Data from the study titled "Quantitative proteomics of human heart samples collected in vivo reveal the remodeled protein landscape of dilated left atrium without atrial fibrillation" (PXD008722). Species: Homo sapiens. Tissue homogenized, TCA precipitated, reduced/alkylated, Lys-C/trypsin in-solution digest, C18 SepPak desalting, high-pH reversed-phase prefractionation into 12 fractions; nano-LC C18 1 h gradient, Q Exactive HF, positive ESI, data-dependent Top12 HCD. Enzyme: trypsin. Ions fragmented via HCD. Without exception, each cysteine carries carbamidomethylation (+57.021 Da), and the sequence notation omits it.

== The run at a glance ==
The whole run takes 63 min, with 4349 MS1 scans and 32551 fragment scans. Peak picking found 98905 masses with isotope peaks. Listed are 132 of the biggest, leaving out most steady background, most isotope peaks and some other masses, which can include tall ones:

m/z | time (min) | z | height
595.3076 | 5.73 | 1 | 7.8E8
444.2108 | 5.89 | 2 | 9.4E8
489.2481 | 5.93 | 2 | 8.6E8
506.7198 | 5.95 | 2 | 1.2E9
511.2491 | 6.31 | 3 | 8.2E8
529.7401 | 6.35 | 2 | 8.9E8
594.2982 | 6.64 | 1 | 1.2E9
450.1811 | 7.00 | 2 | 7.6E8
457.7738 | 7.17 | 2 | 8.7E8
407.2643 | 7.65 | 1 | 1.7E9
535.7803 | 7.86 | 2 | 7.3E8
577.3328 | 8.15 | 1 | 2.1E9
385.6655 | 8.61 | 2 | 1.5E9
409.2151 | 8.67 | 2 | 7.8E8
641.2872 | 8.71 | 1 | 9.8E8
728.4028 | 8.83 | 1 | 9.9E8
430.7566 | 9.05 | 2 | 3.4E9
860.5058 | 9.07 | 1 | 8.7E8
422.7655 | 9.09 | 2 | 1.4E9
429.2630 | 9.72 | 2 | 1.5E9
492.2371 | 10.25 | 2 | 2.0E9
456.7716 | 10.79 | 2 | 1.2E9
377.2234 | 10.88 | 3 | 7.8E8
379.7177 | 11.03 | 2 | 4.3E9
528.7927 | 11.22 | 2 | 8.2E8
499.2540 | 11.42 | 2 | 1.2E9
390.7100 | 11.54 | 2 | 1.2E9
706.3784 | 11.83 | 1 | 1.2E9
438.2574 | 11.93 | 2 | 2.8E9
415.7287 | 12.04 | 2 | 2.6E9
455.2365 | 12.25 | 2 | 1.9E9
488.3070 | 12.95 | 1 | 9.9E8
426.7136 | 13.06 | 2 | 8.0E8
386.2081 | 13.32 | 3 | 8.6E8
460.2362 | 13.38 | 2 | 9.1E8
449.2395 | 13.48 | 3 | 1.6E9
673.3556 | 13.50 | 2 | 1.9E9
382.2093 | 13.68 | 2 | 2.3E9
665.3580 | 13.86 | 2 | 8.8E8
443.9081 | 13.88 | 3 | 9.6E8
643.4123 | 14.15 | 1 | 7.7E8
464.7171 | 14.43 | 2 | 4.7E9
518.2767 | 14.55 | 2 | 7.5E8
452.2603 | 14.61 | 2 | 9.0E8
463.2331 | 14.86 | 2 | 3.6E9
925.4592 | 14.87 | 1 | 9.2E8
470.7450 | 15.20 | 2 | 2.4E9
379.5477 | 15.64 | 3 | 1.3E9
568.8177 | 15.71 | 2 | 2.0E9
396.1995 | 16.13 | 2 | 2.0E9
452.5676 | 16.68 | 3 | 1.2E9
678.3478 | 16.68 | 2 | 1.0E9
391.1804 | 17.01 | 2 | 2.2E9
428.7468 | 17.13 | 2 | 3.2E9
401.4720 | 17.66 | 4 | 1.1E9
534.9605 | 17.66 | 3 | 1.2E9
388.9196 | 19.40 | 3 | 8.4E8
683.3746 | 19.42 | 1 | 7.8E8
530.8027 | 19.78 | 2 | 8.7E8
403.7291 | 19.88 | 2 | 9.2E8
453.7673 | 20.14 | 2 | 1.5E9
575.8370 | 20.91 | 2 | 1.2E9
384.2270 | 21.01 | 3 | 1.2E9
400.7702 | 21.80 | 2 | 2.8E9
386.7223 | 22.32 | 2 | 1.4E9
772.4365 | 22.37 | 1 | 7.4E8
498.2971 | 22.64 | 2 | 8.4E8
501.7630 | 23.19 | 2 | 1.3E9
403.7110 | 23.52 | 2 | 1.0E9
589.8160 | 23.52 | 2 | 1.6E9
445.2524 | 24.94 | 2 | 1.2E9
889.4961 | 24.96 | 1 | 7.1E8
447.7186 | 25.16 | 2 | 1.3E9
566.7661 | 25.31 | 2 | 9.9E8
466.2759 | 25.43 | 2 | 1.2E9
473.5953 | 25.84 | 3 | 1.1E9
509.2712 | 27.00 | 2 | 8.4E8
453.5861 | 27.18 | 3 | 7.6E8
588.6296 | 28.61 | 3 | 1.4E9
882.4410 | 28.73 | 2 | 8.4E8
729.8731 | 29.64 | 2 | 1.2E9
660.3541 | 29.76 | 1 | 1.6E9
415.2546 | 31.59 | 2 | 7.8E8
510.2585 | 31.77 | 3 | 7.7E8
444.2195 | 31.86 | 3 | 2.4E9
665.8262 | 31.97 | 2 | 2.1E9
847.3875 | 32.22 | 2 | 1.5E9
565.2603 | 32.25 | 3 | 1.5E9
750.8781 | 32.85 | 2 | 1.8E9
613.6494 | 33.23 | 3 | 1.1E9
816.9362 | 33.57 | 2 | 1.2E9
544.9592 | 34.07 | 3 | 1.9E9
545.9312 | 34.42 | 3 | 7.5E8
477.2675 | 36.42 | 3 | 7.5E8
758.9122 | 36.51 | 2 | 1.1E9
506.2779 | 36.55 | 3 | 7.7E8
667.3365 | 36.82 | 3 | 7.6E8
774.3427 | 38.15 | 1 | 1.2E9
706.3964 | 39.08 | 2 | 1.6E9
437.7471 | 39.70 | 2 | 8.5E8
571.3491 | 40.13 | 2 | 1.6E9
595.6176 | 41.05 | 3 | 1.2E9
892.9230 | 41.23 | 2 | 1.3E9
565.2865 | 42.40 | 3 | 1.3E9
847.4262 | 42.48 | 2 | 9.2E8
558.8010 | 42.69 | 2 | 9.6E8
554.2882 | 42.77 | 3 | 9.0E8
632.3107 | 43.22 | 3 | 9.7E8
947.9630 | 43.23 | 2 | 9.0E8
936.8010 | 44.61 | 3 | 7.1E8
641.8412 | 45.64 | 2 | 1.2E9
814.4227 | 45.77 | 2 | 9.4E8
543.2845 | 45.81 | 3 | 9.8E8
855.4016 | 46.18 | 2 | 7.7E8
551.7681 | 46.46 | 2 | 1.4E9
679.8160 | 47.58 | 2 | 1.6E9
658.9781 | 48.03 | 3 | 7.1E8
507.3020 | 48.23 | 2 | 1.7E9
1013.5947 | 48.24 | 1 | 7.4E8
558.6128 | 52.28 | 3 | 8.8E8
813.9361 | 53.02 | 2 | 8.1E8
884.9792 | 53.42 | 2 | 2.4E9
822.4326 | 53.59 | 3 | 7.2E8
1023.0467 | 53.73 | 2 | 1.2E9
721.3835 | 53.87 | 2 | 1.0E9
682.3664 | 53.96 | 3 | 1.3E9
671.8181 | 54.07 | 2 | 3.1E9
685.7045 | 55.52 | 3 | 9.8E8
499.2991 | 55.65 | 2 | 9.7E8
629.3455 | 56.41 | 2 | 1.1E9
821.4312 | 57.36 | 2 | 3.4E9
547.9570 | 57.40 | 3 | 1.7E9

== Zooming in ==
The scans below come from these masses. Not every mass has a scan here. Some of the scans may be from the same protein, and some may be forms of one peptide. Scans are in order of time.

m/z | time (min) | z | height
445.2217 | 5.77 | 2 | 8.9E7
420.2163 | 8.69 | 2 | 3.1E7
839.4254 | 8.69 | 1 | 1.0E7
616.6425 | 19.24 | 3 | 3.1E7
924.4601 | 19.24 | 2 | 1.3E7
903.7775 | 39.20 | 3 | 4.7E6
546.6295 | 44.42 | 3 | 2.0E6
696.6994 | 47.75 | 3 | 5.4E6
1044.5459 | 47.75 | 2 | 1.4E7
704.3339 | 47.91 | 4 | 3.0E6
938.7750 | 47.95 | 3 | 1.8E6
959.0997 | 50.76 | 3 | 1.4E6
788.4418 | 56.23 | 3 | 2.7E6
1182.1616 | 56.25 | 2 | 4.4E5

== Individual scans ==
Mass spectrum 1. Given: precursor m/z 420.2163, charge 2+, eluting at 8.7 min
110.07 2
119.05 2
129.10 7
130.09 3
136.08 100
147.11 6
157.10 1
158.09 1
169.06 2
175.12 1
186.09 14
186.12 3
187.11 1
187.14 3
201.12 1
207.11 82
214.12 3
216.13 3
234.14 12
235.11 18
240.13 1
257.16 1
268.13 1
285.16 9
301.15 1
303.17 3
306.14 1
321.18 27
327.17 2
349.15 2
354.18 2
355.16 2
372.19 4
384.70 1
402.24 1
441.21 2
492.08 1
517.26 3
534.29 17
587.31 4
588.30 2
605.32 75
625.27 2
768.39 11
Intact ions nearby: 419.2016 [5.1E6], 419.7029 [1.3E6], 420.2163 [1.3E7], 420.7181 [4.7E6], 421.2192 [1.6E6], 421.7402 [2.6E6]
Peptide call: AYANVSSK
Confidence: very high
Peak annotations: y1-H2O (129.10), y1-NH3 (130.09), imm(Y) (136.08), y1 (147.11), internal AN-CO (158.09), internal AN (186.09), internal NV-CO (186.12), internal VS (187.11), a2 (207.11), internal NV (214.12), y2-H2O (216.13), y2 (234.14), b2 (235.11), internal ANV (285.16), internal NVS (301.15), y6++ (303.17), b3 (306.14), y3 (321.18), internal YAN (349.15), internal ANVS (372.19), y7++ (384.70), y4-H2O (402.24), y5-NH3 (517.26), y5 (534.29), y6-H2O (587.31), y6-NH3 (588.30), y6 (605.32), y7 (768.39)

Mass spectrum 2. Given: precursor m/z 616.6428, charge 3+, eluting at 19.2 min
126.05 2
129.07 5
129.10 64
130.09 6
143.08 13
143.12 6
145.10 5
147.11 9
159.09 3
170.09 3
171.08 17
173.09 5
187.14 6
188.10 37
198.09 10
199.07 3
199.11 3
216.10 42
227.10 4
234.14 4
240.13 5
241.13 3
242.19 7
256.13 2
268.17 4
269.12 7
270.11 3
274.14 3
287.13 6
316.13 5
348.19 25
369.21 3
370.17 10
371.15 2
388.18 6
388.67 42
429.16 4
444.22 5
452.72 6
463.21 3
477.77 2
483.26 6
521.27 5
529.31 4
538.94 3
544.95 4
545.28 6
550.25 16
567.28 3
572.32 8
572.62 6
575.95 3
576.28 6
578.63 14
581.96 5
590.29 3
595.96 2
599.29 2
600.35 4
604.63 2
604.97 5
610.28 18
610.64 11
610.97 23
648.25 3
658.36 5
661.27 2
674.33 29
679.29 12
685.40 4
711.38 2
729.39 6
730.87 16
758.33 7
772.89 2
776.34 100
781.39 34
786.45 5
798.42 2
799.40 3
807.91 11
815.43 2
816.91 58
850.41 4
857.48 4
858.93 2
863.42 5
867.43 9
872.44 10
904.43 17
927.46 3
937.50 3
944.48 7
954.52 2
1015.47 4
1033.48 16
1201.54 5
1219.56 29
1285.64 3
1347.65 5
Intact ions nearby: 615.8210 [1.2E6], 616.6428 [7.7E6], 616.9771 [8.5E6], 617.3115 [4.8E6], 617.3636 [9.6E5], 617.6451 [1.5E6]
Peptide call: NTATIKWEKPESDGGSK
Confidence: very high
Peak annotations: y1-H2O (129.10), y1-NH3 (130.09), internal TA-CO (145.10), y1 (147.11), imm(W) (159.09), internal TA (173.09), a2 (188.10), b2-H2O (198.09), b2-NH3 (199.07), internal PE-CO (199.11), b2 (216.10), internal PE (227.10), y2 (234.14), internal IK (242.19), b3-H2O (269.12), b3-NH3 (270.11), y3-NH3 (274.14), b3 (287.13), internal WE (316.13), y4 (348.19), b4-H2O (370.17), b4-NH3 (371.15), b4 (388.18), y8++ (388.67), internal PESD (429.16), internal KWE (444.22), y9++ (452.72), y5 (463.21), b5-H2O (483.26), y14+++ (521.27), internal TIKW (529.31), y15+++ (544.95), y15+++ isotope (545.28), y6 (550.25), internal KWEK (572.32), y16+++ (578.63), y11++ (610.28), precursor-H2O+++ (610.64), precursor-NH3+++ (610.97), y7-H2O (661.27), y12++ (674.33), y7 (679.29), y13++ (730.87), y8-H2O (758.33), y8 (776.34), y14++ (781.39), b7-NH3 (798.42), y15-H2O++ (807.91), b7 (815.43), y15++ (816.91), y16-NH3++ (858.93), y16++ (867.43), y9 (904.43), b8-NH3 (927.46), b8 (944.48), y10-H2O (1015.47), y10 (1033.48), y11-H2O (1201.54), y11 (1219.56), y12 (1347.65)

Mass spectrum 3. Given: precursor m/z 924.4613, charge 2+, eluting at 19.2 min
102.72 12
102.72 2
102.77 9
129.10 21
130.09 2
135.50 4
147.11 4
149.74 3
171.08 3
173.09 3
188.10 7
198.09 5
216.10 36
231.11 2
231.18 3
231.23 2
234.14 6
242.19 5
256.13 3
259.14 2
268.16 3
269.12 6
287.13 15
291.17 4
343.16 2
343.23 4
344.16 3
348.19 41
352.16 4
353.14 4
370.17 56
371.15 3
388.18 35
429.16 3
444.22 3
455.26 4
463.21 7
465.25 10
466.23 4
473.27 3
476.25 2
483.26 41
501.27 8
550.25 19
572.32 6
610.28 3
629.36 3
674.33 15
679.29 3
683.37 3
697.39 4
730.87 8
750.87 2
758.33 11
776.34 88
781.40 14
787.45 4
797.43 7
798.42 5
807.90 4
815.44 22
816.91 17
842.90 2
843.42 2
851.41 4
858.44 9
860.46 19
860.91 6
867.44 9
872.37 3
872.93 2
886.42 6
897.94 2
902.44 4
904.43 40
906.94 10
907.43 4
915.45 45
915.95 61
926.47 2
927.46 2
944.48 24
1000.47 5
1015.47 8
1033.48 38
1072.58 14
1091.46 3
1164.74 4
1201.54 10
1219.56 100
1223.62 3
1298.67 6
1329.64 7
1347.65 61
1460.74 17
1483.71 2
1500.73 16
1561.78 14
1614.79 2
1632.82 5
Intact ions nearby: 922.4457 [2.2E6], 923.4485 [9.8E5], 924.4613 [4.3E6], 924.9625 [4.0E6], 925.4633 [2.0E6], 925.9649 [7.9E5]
Same neutral mass as scan 2, in a different charge state and at about the same time. The peaks in common include scan 2's y11, y11++, y12, y12++, y13++, y14++, y15++ and y16++.
Peptide call: NTATIKWEKPESDGGSK
Confidence: very high
Peak annotations: y1-H2O (129.10), y1-NH3 (130.09), y1 (147.11), internal TA (173.09), a2 (188.10), b2-H2O (198.09), b2 (216.10), y2 (234.14), internal IK (242.19), a3 (259.14), b3-H2O (269.12), b3 (287.13), y3 (291.17), internal TIK (343.23), y4 (348.19), b4-H2O (370.17), b4 (388.18), internal PESD (429.16), internal KWE (444.22), y5 (463.21), a5 (473.27), b5-H2O (483.26), b5 (501.27), y6 (550.25), internal KWEK (572.32), y11++ (610.28), b6 (629.36), y12++ (674.33), y7 (679.29), y13++ (730.87), b13++ (750.87), y8-H2O (758.33), y8 (776.34), y14++ (781.40), a7 (787.45), b7-H2O (797.43), b7-NH3 (798.42), b7 (815.44), y15++ (816.91), b16-NH3++ (842.90), b16++ (851.41), y16++ (867.44), y9-H2O (886.42), y9 (904.43), precursor-H2O++ (915.45), precursor-NH3++ (915.95), b8-H2O (926.47), b8-NH3 (927.46), b8 (944.48), y10-H2O (1015.47), y10 (1033.48), b9 (1072.58), y11-H2O (1201.54), y11 (1219.56), b11 (1298.67), y12-H2O (1329.64), y12 (1347.65), y13 (1460.74), b13-NH3 (1483.71), b13 (1500.73), y14 (1561.78), y15 (1632.82)

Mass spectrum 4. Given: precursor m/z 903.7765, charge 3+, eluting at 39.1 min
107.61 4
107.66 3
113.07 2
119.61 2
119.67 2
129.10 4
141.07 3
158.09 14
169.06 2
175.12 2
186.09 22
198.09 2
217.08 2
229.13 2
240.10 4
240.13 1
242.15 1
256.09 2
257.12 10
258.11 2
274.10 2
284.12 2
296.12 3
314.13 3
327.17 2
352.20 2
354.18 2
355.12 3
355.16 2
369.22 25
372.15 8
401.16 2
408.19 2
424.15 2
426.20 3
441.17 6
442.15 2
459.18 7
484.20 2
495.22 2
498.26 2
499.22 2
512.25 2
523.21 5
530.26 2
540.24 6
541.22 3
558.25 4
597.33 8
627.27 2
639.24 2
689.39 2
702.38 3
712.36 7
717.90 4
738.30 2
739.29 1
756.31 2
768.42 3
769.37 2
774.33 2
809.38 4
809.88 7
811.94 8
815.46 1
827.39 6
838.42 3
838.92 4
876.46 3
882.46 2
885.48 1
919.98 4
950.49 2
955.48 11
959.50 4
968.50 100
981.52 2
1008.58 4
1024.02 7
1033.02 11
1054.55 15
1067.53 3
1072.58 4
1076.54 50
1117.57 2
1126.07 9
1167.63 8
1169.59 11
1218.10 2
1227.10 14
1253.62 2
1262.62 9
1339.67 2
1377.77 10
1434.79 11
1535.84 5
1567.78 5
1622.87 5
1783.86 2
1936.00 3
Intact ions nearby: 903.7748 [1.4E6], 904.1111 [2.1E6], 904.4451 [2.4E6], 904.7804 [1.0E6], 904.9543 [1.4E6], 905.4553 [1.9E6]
Peptide call: NAADSVSEPSESTGPIIVKDDVEPPR
Confidence: very high
Peak annotations: a2 (158.09), b2-NH3 (169.06), y1 (175.12), b2 (186.09), internal SE (217.08), a3 (229.13), b3-NH3 (240.10), internal ADS-H2O (256.09), b3 (257.12), internal AAD (258.11), internal ADS (274.10), internal SEP-H2O (296.12), internal SEP (314.13), y3-NH3 (352.20), b4-NH3 (355.12), y3 (369.22), b4 (372.15), internal SEPS (401.16), b5-H2O (441.17), b5-NH3 (442.15), b5 (459.18), y4 (498.26), a6 (530.26), b6-H2O (540.24), b6-NH3 (541.22), b6 (558.25), y5 (597.33), b7-H2O (627.27), y12++ (689.39), y6 (712.36), y13++ (717.90), b8-H2O (756.31), y14++ (768.42), b8 (774.33), y7-H2O (809.38), y15++ (811.94), y7 (827.39), y16++ (876.46), y17++ (919.98), y8 (955.48), y18-H2O++ (959.50), y18++ (968.50), y19-H2O++ (1024.02), y19++ (1033.02), y9 (1054.55), y20-H2O++ (1067.53), y20++ (1076.54), y21-NH3++ (1117.57), y21++ (1126.07), y10 (1167.63), y22++ (1169.59), y23-H2O++ (1218.10), y23++ (1227.10), y24-H2O++ (1253.62), y24++ (1262.62), y12 (1377.77), y13 (1434.79), y14 (1535.84), y15 (1622.87), y18 (1936.00)

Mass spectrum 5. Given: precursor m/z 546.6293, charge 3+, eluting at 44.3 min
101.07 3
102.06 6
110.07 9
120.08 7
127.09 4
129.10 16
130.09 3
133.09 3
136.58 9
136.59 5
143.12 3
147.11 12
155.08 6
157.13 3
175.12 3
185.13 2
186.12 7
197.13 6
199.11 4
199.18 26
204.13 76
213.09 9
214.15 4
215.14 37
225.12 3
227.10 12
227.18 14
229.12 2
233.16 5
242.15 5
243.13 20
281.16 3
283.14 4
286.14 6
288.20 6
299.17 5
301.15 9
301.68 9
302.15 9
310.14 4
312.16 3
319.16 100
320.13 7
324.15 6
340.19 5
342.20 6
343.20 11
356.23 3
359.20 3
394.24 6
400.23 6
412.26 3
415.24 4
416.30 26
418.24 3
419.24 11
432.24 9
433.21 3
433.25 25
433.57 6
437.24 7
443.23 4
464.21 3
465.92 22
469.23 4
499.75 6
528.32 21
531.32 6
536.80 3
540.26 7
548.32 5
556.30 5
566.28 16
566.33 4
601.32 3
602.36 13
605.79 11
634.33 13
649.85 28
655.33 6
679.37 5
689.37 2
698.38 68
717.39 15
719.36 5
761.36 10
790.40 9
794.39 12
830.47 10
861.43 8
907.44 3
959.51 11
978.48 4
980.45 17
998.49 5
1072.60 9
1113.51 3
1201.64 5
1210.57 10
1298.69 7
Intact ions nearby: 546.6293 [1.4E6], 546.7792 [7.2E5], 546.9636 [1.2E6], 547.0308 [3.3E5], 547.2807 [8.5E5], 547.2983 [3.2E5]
Peptide call: IEPPEIELDADLRK
Confidence: very high
Peak annotations: imm(E) (102.06), y1-H2O (129.10), y1-NH3 (130.09), y1 (147.11), a2 (215.14), b2-H2O (225.12), b2 (243.13), y5++ (301.68), internal EPP (324.15), b3 (340.19), y6++ (359.20), y3 (416.30), y11+++ (433.57), b4 (437.24), y12+++ (465.92), internal PEIE (469.23), y4 (531.32), y9++ (536.80), b5 (566.28), y10++ (601.32), y5 (602.36), y11++ (649.85), b6 (679.37), y12-H2O++ (689.37), y12++ (698.38), y6 (717.39), b7-H2O (790.40), y7 (830.47), y8 (959.51), y9 (1072.60), y10 (1201.64), y11 (1298.69)

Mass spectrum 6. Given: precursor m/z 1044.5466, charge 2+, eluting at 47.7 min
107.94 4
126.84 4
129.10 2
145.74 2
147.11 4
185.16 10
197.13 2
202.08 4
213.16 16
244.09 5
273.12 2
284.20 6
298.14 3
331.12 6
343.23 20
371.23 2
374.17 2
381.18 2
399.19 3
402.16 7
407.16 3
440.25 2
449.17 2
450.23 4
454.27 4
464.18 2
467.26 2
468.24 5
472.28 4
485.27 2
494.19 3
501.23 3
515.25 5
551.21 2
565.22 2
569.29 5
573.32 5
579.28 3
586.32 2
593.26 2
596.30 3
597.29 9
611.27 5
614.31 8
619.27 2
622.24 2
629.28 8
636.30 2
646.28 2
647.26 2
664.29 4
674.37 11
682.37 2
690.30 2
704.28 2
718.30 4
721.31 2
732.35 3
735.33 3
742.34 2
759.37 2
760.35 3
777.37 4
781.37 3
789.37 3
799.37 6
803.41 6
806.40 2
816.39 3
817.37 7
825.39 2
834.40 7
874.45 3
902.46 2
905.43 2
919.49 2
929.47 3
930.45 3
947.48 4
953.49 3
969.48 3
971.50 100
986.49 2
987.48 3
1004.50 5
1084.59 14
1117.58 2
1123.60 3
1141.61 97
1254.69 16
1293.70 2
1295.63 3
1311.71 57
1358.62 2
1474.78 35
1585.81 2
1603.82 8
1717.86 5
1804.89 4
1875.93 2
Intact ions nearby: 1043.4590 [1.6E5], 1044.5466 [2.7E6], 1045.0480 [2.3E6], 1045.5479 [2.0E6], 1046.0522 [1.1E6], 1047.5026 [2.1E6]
Peptide call: VLASNEYGIGLPAETTEPVK
Confidence: very high
Peak annotations: y1-H2O (129.10), y1 (147.11), a2 (185.16), internal PV (197.13), internal SN (202.08), b2 (213.16), internal NE (244.09), internal ASN (273.12), b3 (284.20), internal PAE (298.14), internal SNE (331.12), y3 (343.23), b4 (371.23), internal PAET (399.19), internal ASNE (402.16), internal NEY (407.16), y4-H2O (454.27), internal NEYG (464.18), b5-H2O (467.26), b5-NH3 (468.24), y4 (472.28), b5 (485.27), internal SNEY (494.19), y5 (573.32), a6 (586.32), b6-H2O (596.30), b6-NH3 (597.29), b6 (614.31), internal PAETTE (629.28), y6 (674.37), b7-H2O (759.37), b7-NH3 (760.35), b7 (777.37), y7 (803.41), a8 (806.40), b8-H2O (816.39), b8-NH3 (817.37), b8 (834.40), y8 (874.45), a9 (919.49), b9-H2O (929.47), b9-NH3 (930.45), b9 (947.48), y9-H2O (953.49), y9 (971.50), b10-H2O (986.49), b10-NH3 (987.48), b10 (1004.50), y10 (1084.59), b11 (1117.58), y11-H2O (1123.60), y11 (1141.61), y12 (1254.69), y13-H2O (1293.70), y13 (1311.71), y14 (1474.78), y15-H2O (1585.81), y15 (1603.82), y16 (1717.86), y17 (1804.89), y18 (1875.93)

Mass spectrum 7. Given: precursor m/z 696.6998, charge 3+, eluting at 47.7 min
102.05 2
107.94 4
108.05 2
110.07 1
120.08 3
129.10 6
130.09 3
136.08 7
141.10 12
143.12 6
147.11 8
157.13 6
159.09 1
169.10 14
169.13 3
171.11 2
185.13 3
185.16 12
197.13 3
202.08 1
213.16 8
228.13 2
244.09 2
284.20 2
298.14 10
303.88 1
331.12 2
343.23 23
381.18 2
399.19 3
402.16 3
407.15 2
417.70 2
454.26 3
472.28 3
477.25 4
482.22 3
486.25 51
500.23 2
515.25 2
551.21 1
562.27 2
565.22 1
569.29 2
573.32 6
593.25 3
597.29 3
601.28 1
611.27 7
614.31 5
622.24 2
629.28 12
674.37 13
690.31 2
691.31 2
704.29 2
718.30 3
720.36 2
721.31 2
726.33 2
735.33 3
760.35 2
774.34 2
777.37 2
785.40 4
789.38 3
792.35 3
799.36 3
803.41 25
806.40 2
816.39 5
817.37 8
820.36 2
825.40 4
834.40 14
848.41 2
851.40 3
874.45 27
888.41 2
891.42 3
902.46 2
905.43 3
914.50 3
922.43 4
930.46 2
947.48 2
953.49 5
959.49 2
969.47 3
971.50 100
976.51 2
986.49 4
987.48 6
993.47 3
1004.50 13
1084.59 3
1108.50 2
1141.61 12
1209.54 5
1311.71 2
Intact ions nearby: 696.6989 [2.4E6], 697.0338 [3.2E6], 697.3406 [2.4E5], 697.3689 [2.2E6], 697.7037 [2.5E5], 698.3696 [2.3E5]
Same neutral mass as scan 6, in a different charge state and at about the same time. Shared peaks include scan 6's y5, y6, y7, y8, y9, y10, y11 and y13.
Peptide call: VLASNEYGIGLPAETTEPVK
Confidence: very high
Peak annotations: imm(E) (102.05), y1-H2O (129.10), y1-NH3 (130.09), imm(Y) (136.08), internal PA-CO (141.10), internal GI-CO (143.12), y1 (147.11), internal PA (169.10), internal PV-CO (169.13), internal GI (171.11), a2 (185.16), internal PV (197.13), internal SN (202.08), b2 (213.16), internal GIG (228.13), internal NE (244.09), b3 (284.20), internal PAE (298.14), internal SNE (331.12), y3 (343.23), internal PAET (399.19), internal ASNE (402.16), internal NEY (407.15), y4-H2O (454.26), y4 (472.28), y9-H2O++ (477.25), y9++ (486.25), internal PAETT (500.23), y5 (573.32), b6-NH3 (597.29), b6 (614.31), internal PAETTE (629.28), y6 (674.37), b7-NH3 (760.35), b7 (777.37), y7-H2O (785.40), y7 (803.41), a8 (806.40), b8-H2O (816.39), b8-NH3 (817.37), b8 (834.40), y8 (874.45), b9-NH3 (930.46), b9 (947.48), y9-H2O (953.49), y9 (971.50), a10 (976.51), b10-H2O (986.49), b10-NH3 (987.48), b10 (1004.50), y10 (1084.59), y11 (1141.61), y13 (1311.71)
Probably co-isolated: AITDAAMMAEELK (2+, m/z 697.34): b2 (185.13), y6 (720.36), y7 (851.40), y8 (922.43), y9 (993.47), y10 (1108.50), y11 (1209.54)

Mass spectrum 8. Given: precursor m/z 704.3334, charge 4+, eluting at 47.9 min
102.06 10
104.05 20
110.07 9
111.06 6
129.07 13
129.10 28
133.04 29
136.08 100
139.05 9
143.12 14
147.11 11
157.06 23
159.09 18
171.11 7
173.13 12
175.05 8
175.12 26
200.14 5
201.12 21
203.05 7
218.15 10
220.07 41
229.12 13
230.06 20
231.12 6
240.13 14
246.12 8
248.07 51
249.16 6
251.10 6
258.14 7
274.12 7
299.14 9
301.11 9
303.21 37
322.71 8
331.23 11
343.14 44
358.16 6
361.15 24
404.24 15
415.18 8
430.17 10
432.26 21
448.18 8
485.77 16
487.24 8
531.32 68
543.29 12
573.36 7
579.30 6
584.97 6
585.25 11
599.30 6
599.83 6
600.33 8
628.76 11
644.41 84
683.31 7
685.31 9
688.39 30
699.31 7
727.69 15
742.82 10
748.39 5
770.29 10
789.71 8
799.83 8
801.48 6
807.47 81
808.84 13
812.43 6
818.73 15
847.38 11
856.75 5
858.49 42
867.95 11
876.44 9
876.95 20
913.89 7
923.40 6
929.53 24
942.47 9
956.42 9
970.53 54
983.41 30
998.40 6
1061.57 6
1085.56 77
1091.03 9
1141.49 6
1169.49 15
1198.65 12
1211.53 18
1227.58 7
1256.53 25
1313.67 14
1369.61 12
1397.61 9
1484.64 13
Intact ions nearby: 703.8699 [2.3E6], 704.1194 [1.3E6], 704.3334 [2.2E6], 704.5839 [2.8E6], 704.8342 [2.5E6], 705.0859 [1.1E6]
Peptide call: CSLSWGRPQEDGGADIDYYIVEKR
Confidence: very high
Peak annotations: imm(E) (102.06), internal GA (129.07), a1 (133.04), imm(Y) (136.08), imm(W) (159.09), internal SL-CO (173.13), y1 (175.12), internal SL (201.12), a2 (220.07), internal DI (229.12), b2-H2O (230.06), internal EK-H2O (240.13), internal SW-CO (246.12), b2 (248.07), internal EK (258.14), internal SW (274.12), internal DGGA (301.11), y2 (303.21), y5++ (322.71), b3-H2O (343.14), b3 (361.15), y6++ (404.24), internal ADID (415.18), b4-H2O (430.17), y3 (432.26), b4 (448.18), y7++ (485.77), internal SWGR (487.24), y4 (531.32), y8++ (543.29), y9++ (599.83), y9++ isotope (600.33), y5 (644.41), y19+++ (727.69), y20+++ (789.71), b15-H2O++ (799.83), y6 (807.47), b15++ (808.84), y21+++ (818.73), b7 (847.38), b17-H2O++ (913.89), y7 (970.53), y8 (1085.56), y19++ (1091.03), y9 (1198.65), y21++ (1227.58), y10 (1313.67)

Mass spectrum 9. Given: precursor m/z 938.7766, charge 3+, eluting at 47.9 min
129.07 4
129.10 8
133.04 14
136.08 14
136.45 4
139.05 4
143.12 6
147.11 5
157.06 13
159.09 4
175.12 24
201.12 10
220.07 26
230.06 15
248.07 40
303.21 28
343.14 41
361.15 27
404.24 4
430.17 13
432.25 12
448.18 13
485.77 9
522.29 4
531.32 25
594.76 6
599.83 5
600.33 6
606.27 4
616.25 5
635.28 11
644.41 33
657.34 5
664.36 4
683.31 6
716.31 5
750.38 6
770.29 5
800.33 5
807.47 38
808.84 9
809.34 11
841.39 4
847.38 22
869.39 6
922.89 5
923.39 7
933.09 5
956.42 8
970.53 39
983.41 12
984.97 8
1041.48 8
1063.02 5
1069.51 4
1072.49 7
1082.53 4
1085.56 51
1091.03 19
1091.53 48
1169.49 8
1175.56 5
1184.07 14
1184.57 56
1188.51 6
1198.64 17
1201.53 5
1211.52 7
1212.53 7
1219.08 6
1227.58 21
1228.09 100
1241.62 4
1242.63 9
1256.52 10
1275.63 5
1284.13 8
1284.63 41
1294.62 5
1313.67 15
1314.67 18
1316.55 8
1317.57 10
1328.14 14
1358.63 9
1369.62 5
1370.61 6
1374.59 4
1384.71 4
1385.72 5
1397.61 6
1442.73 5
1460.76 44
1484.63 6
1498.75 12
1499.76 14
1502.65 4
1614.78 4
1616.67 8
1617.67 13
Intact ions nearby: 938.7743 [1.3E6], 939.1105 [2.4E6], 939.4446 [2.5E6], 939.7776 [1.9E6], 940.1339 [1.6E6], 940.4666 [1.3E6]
Same neutral mass as scan 8, at another charge and at about the same time. Shared peaks include scan 8's y7, y7++, y8, y9, y9++, y10, y19++ and y21++.
Peptide call: CSLSWGRPQEDGGADIDYYIVEKR
Confidence: very high
Peak annotations: internal GA (129.07), a1 (133.04), imm(Y) (136.08), imm(W) (159.09), y1 (175.12), internal SL (201.12), a2 (220.07), b2-H2O (230.06), b2 (248.07), y2 (303.21), b3-H2O (343.14), b3 (361.15), y6++ (404.24), b4-H2O (430.17), y3 (432.25), b4 (448.18), y7++ (485.77), y4 (531.32), y9++ (599.83), y9++ isotope (600.33), b5-H2O (616.25), y5 (644.41), y10++ (657.34), b15-NH3++ (800.33), y6 (807.47), b15++ (808.84), b15++ isotope (809.34), b7 (847.38), b17++ (922.89), b17++ isotope (923.39), precursor-NH3+++ (933.09), y7 (970.53), b9 (1072.49), y19-NH3++ (1082.53), y8 (1085.56), y19++ (1091.03), y19++ isotope (1091.53), y20-NH3++ (1175.56), y20++ (1184.07), y9 (1198.64), b10 (1201.53), y21-NH3++ (1219.08), y21++ (1227.58), y22++ (1284.13), y10 (1313.67), y10 isotope (1314.67), b11 (1316.55), b11 isotope (1317.57), y11 (1384.71), y11 isotope (1385.72), y13 (1498.75), y13 isotope (1499.76), b15 (1616.67), b15 isotope (1617.67)

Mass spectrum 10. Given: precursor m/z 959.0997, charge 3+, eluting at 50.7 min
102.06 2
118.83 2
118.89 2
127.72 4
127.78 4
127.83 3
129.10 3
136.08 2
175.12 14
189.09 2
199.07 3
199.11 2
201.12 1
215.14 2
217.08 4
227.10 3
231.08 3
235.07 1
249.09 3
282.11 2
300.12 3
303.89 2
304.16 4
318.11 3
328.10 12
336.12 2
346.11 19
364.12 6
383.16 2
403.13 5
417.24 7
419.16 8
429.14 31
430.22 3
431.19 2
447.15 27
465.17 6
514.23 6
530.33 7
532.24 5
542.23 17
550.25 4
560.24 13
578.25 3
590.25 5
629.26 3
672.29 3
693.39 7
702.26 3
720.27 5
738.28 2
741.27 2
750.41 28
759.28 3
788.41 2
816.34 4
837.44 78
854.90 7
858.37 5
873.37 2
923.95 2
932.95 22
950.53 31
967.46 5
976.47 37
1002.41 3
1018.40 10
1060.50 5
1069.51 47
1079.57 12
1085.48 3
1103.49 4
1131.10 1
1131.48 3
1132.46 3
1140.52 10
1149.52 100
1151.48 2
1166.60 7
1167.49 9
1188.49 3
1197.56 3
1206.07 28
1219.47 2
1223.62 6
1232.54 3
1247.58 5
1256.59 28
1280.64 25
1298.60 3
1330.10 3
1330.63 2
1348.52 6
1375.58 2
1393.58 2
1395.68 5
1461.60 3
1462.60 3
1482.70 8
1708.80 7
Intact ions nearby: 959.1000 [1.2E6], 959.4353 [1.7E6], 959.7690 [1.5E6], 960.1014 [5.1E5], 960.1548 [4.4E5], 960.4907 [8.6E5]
Peptide call: ESM(ox)TLCWSRPESDGGSEISGYIIER
Confidence: very high
Peak annotations: a1 (102.06), imm(Y) (136.08), y1 (175.12), a2 (189.09), b2-H2O (199.07), internal PE-CO (199.11), internal IS (201.12), internal TL (215.14), b2 (217.08), internal PE (227.10), internal M(ox)T-H2O (231.08), internal SM(ox) (235.07), internal M(ox)T (249.09), b3-CH4SO (300.12), y2 (304.16), a3 (336.12), b3-H2O (346.11), b3 (364.12), y3 (417.24), internal WSR (430.22), b4-H2O (447.15), b4 (465.17), y4 (530.33), a5 (550.25), b5-H2O (560.24), b5 (578.25), internal CWSR (590.25), y5 (693.39), b6-H2O (720.27), b6 (738.28), y6 (750.41), y7 (837.44), y16++ (854.90), y17-H2O++ (923.95), y17++ (932.95), y8 (950.53), y18-H2O++ (967.46), y18++ (976.47), y19-H2O++ (1060.50), y19++ (1069.51), y9 (1079.57), b9-CH4SO (1103.49), y20-H2O++ (1140.52), y20++ (1149.52), y10 (1166.60), b9 (1167.49), y21++ (1206.07), y11 (1223.62), y22-H2O++ (1247.58), y22++ (1256.59), y12 (1280.64), y23++ (1330.10), b11-H2O (1375.58), b11 (1393.58), y13 (1395.68), b12-H2O (1462.60), y14 (1482.70), y16 (1708.80)

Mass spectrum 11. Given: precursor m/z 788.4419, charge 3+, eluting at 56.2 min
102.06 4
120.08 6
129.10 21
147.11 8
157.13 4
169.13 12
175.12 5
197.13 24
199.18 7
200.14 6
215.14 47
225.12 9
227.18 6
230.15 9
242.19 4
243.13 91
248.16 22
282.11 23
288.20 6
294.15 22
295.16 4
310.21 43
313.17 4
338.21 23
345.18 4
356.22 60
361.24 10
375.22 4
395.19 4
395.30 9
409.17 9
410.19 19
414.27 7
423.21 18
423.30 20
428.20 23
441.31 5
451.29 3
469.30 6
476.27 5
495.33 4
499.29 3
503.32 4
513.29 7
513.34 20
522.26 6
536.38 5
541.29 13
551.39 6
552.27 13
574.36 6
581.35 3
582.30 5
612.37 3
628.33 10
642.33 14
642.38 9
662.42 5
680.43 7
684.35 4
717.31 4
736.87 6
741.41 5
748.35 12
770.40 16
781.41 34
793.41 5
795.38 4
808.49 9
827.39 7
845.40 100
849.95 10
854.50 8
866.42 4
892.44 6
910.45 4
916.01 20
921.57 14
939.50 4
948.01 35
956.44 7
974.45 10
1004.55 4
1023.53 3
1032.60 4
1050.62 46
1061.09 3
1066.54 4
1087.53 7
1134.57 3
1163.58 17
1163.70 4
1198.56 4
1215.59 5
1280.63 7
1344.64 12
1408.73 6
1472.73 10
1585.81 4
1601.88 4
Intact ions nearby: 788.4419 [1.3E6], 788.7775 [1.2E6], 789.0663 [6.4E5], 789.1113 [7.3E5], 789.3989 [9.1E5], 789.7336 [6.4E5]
Peptide call: ELLLPVLIKEQLEPPEIDM(ox)K
Confidence: very high
Peak annotations: a1 (102.06), y1-H2O (129.10), y1 (147.11), internal PV-CO (169.13), internal PV (197.13), internal LL-CO (199.18), a2 (215.14), b2-H2O (225.12), internal LL (227.18), y2-CH4SO (230.15), internal IK (242.19), b2 (243.13), y2 (294.15), internal LPV (310.21), b3-H2O (338.21), y3-CH4SO (345.18), b3 (356.22), y3 (409.17), y7++ (423.21), internal LLPV (423.30), a4 (441.31), b4-H2O (451.29), b4 (469.30), internal IKEQ (499.29), y4 (522.26), internal PVLIK (551.39), internal PPEID (552.27), internal PVLIKE (680.43), y6-CH4SO (684.35), y12++ (736.87), y6 (748.35), y7-CH4SO (781.41), y13++ (793.41), b14++ (808.49), y7-H2O (827.39), y7 (845.40), y14++ (849.95), y8-CH4SO (910.45), y16-CH4SO++ (916.01), y16-NH3++ (939.50), y16++ (948.01), y8-H2O (956.44), y8 (974.45), y17++ (1004.55), y9-CH4SO (1023.53), y18++ (1061.09), y9 (1087.53), y10-NH3 (1198.56), y10 (1215.59), y11-CH4SO (1280.63), y11 (1344.64), y12-CH4SO (1408.73), y12 (1472.73), y13 (1585.81)

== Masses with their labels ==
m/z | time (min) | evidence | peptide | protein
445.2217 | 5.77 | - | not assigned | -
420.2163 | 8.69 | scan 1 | AYANVSSK | TTN
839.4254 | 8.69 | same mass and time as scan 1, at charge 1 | AYANVSSK | TTN
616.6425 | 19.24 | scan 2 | NTATIKWEKPESDGGSK | TTN
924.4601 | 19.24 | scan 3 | NTATIKWEKPESDGGSK | TTN
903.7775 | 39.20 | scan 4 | NAADSVSEPSESTGPIIVKDDVEPPR | TTN
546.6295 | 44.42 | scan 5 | IEPPEIELDADLRK | TTN
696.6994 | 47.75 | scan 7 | VLASNEYGIGLPAETTEPVK | TTN
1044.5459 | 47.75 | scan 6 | VLASNEYGIGLPAETTEPVK | TTN
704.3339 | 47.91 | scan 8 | CSLSWGRPQEDGGADIDYYIVEKR | TTN
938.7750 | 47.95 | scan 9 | CSLSWGRPQEDGGADIDYYIVEKR | TTN
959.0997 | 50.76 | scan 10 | ESM(ox)TLCWSRPESDGGSEISGYIIER | TTN
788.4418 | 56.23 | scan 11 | ELLLPVLIKEQLEPPEIDM(ox)K | TTN
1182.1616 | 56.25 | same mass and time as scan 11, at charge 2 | ELLLPVLIKEQLEPPEIDM(ox)K | TTN

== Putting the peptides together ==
- Scans 1, 2, 3, 4, 5, 6, 7, 8, 9, 10 and 11: 8 peptides of Titin (TTN, Q8WZ42). These scans cover residues 25088-25095, 26029-26042, 26199-26218, 26237-26253, 26690-26715, 26827-26850, 26924-26948 and 27387-27406 of its 34350 residues.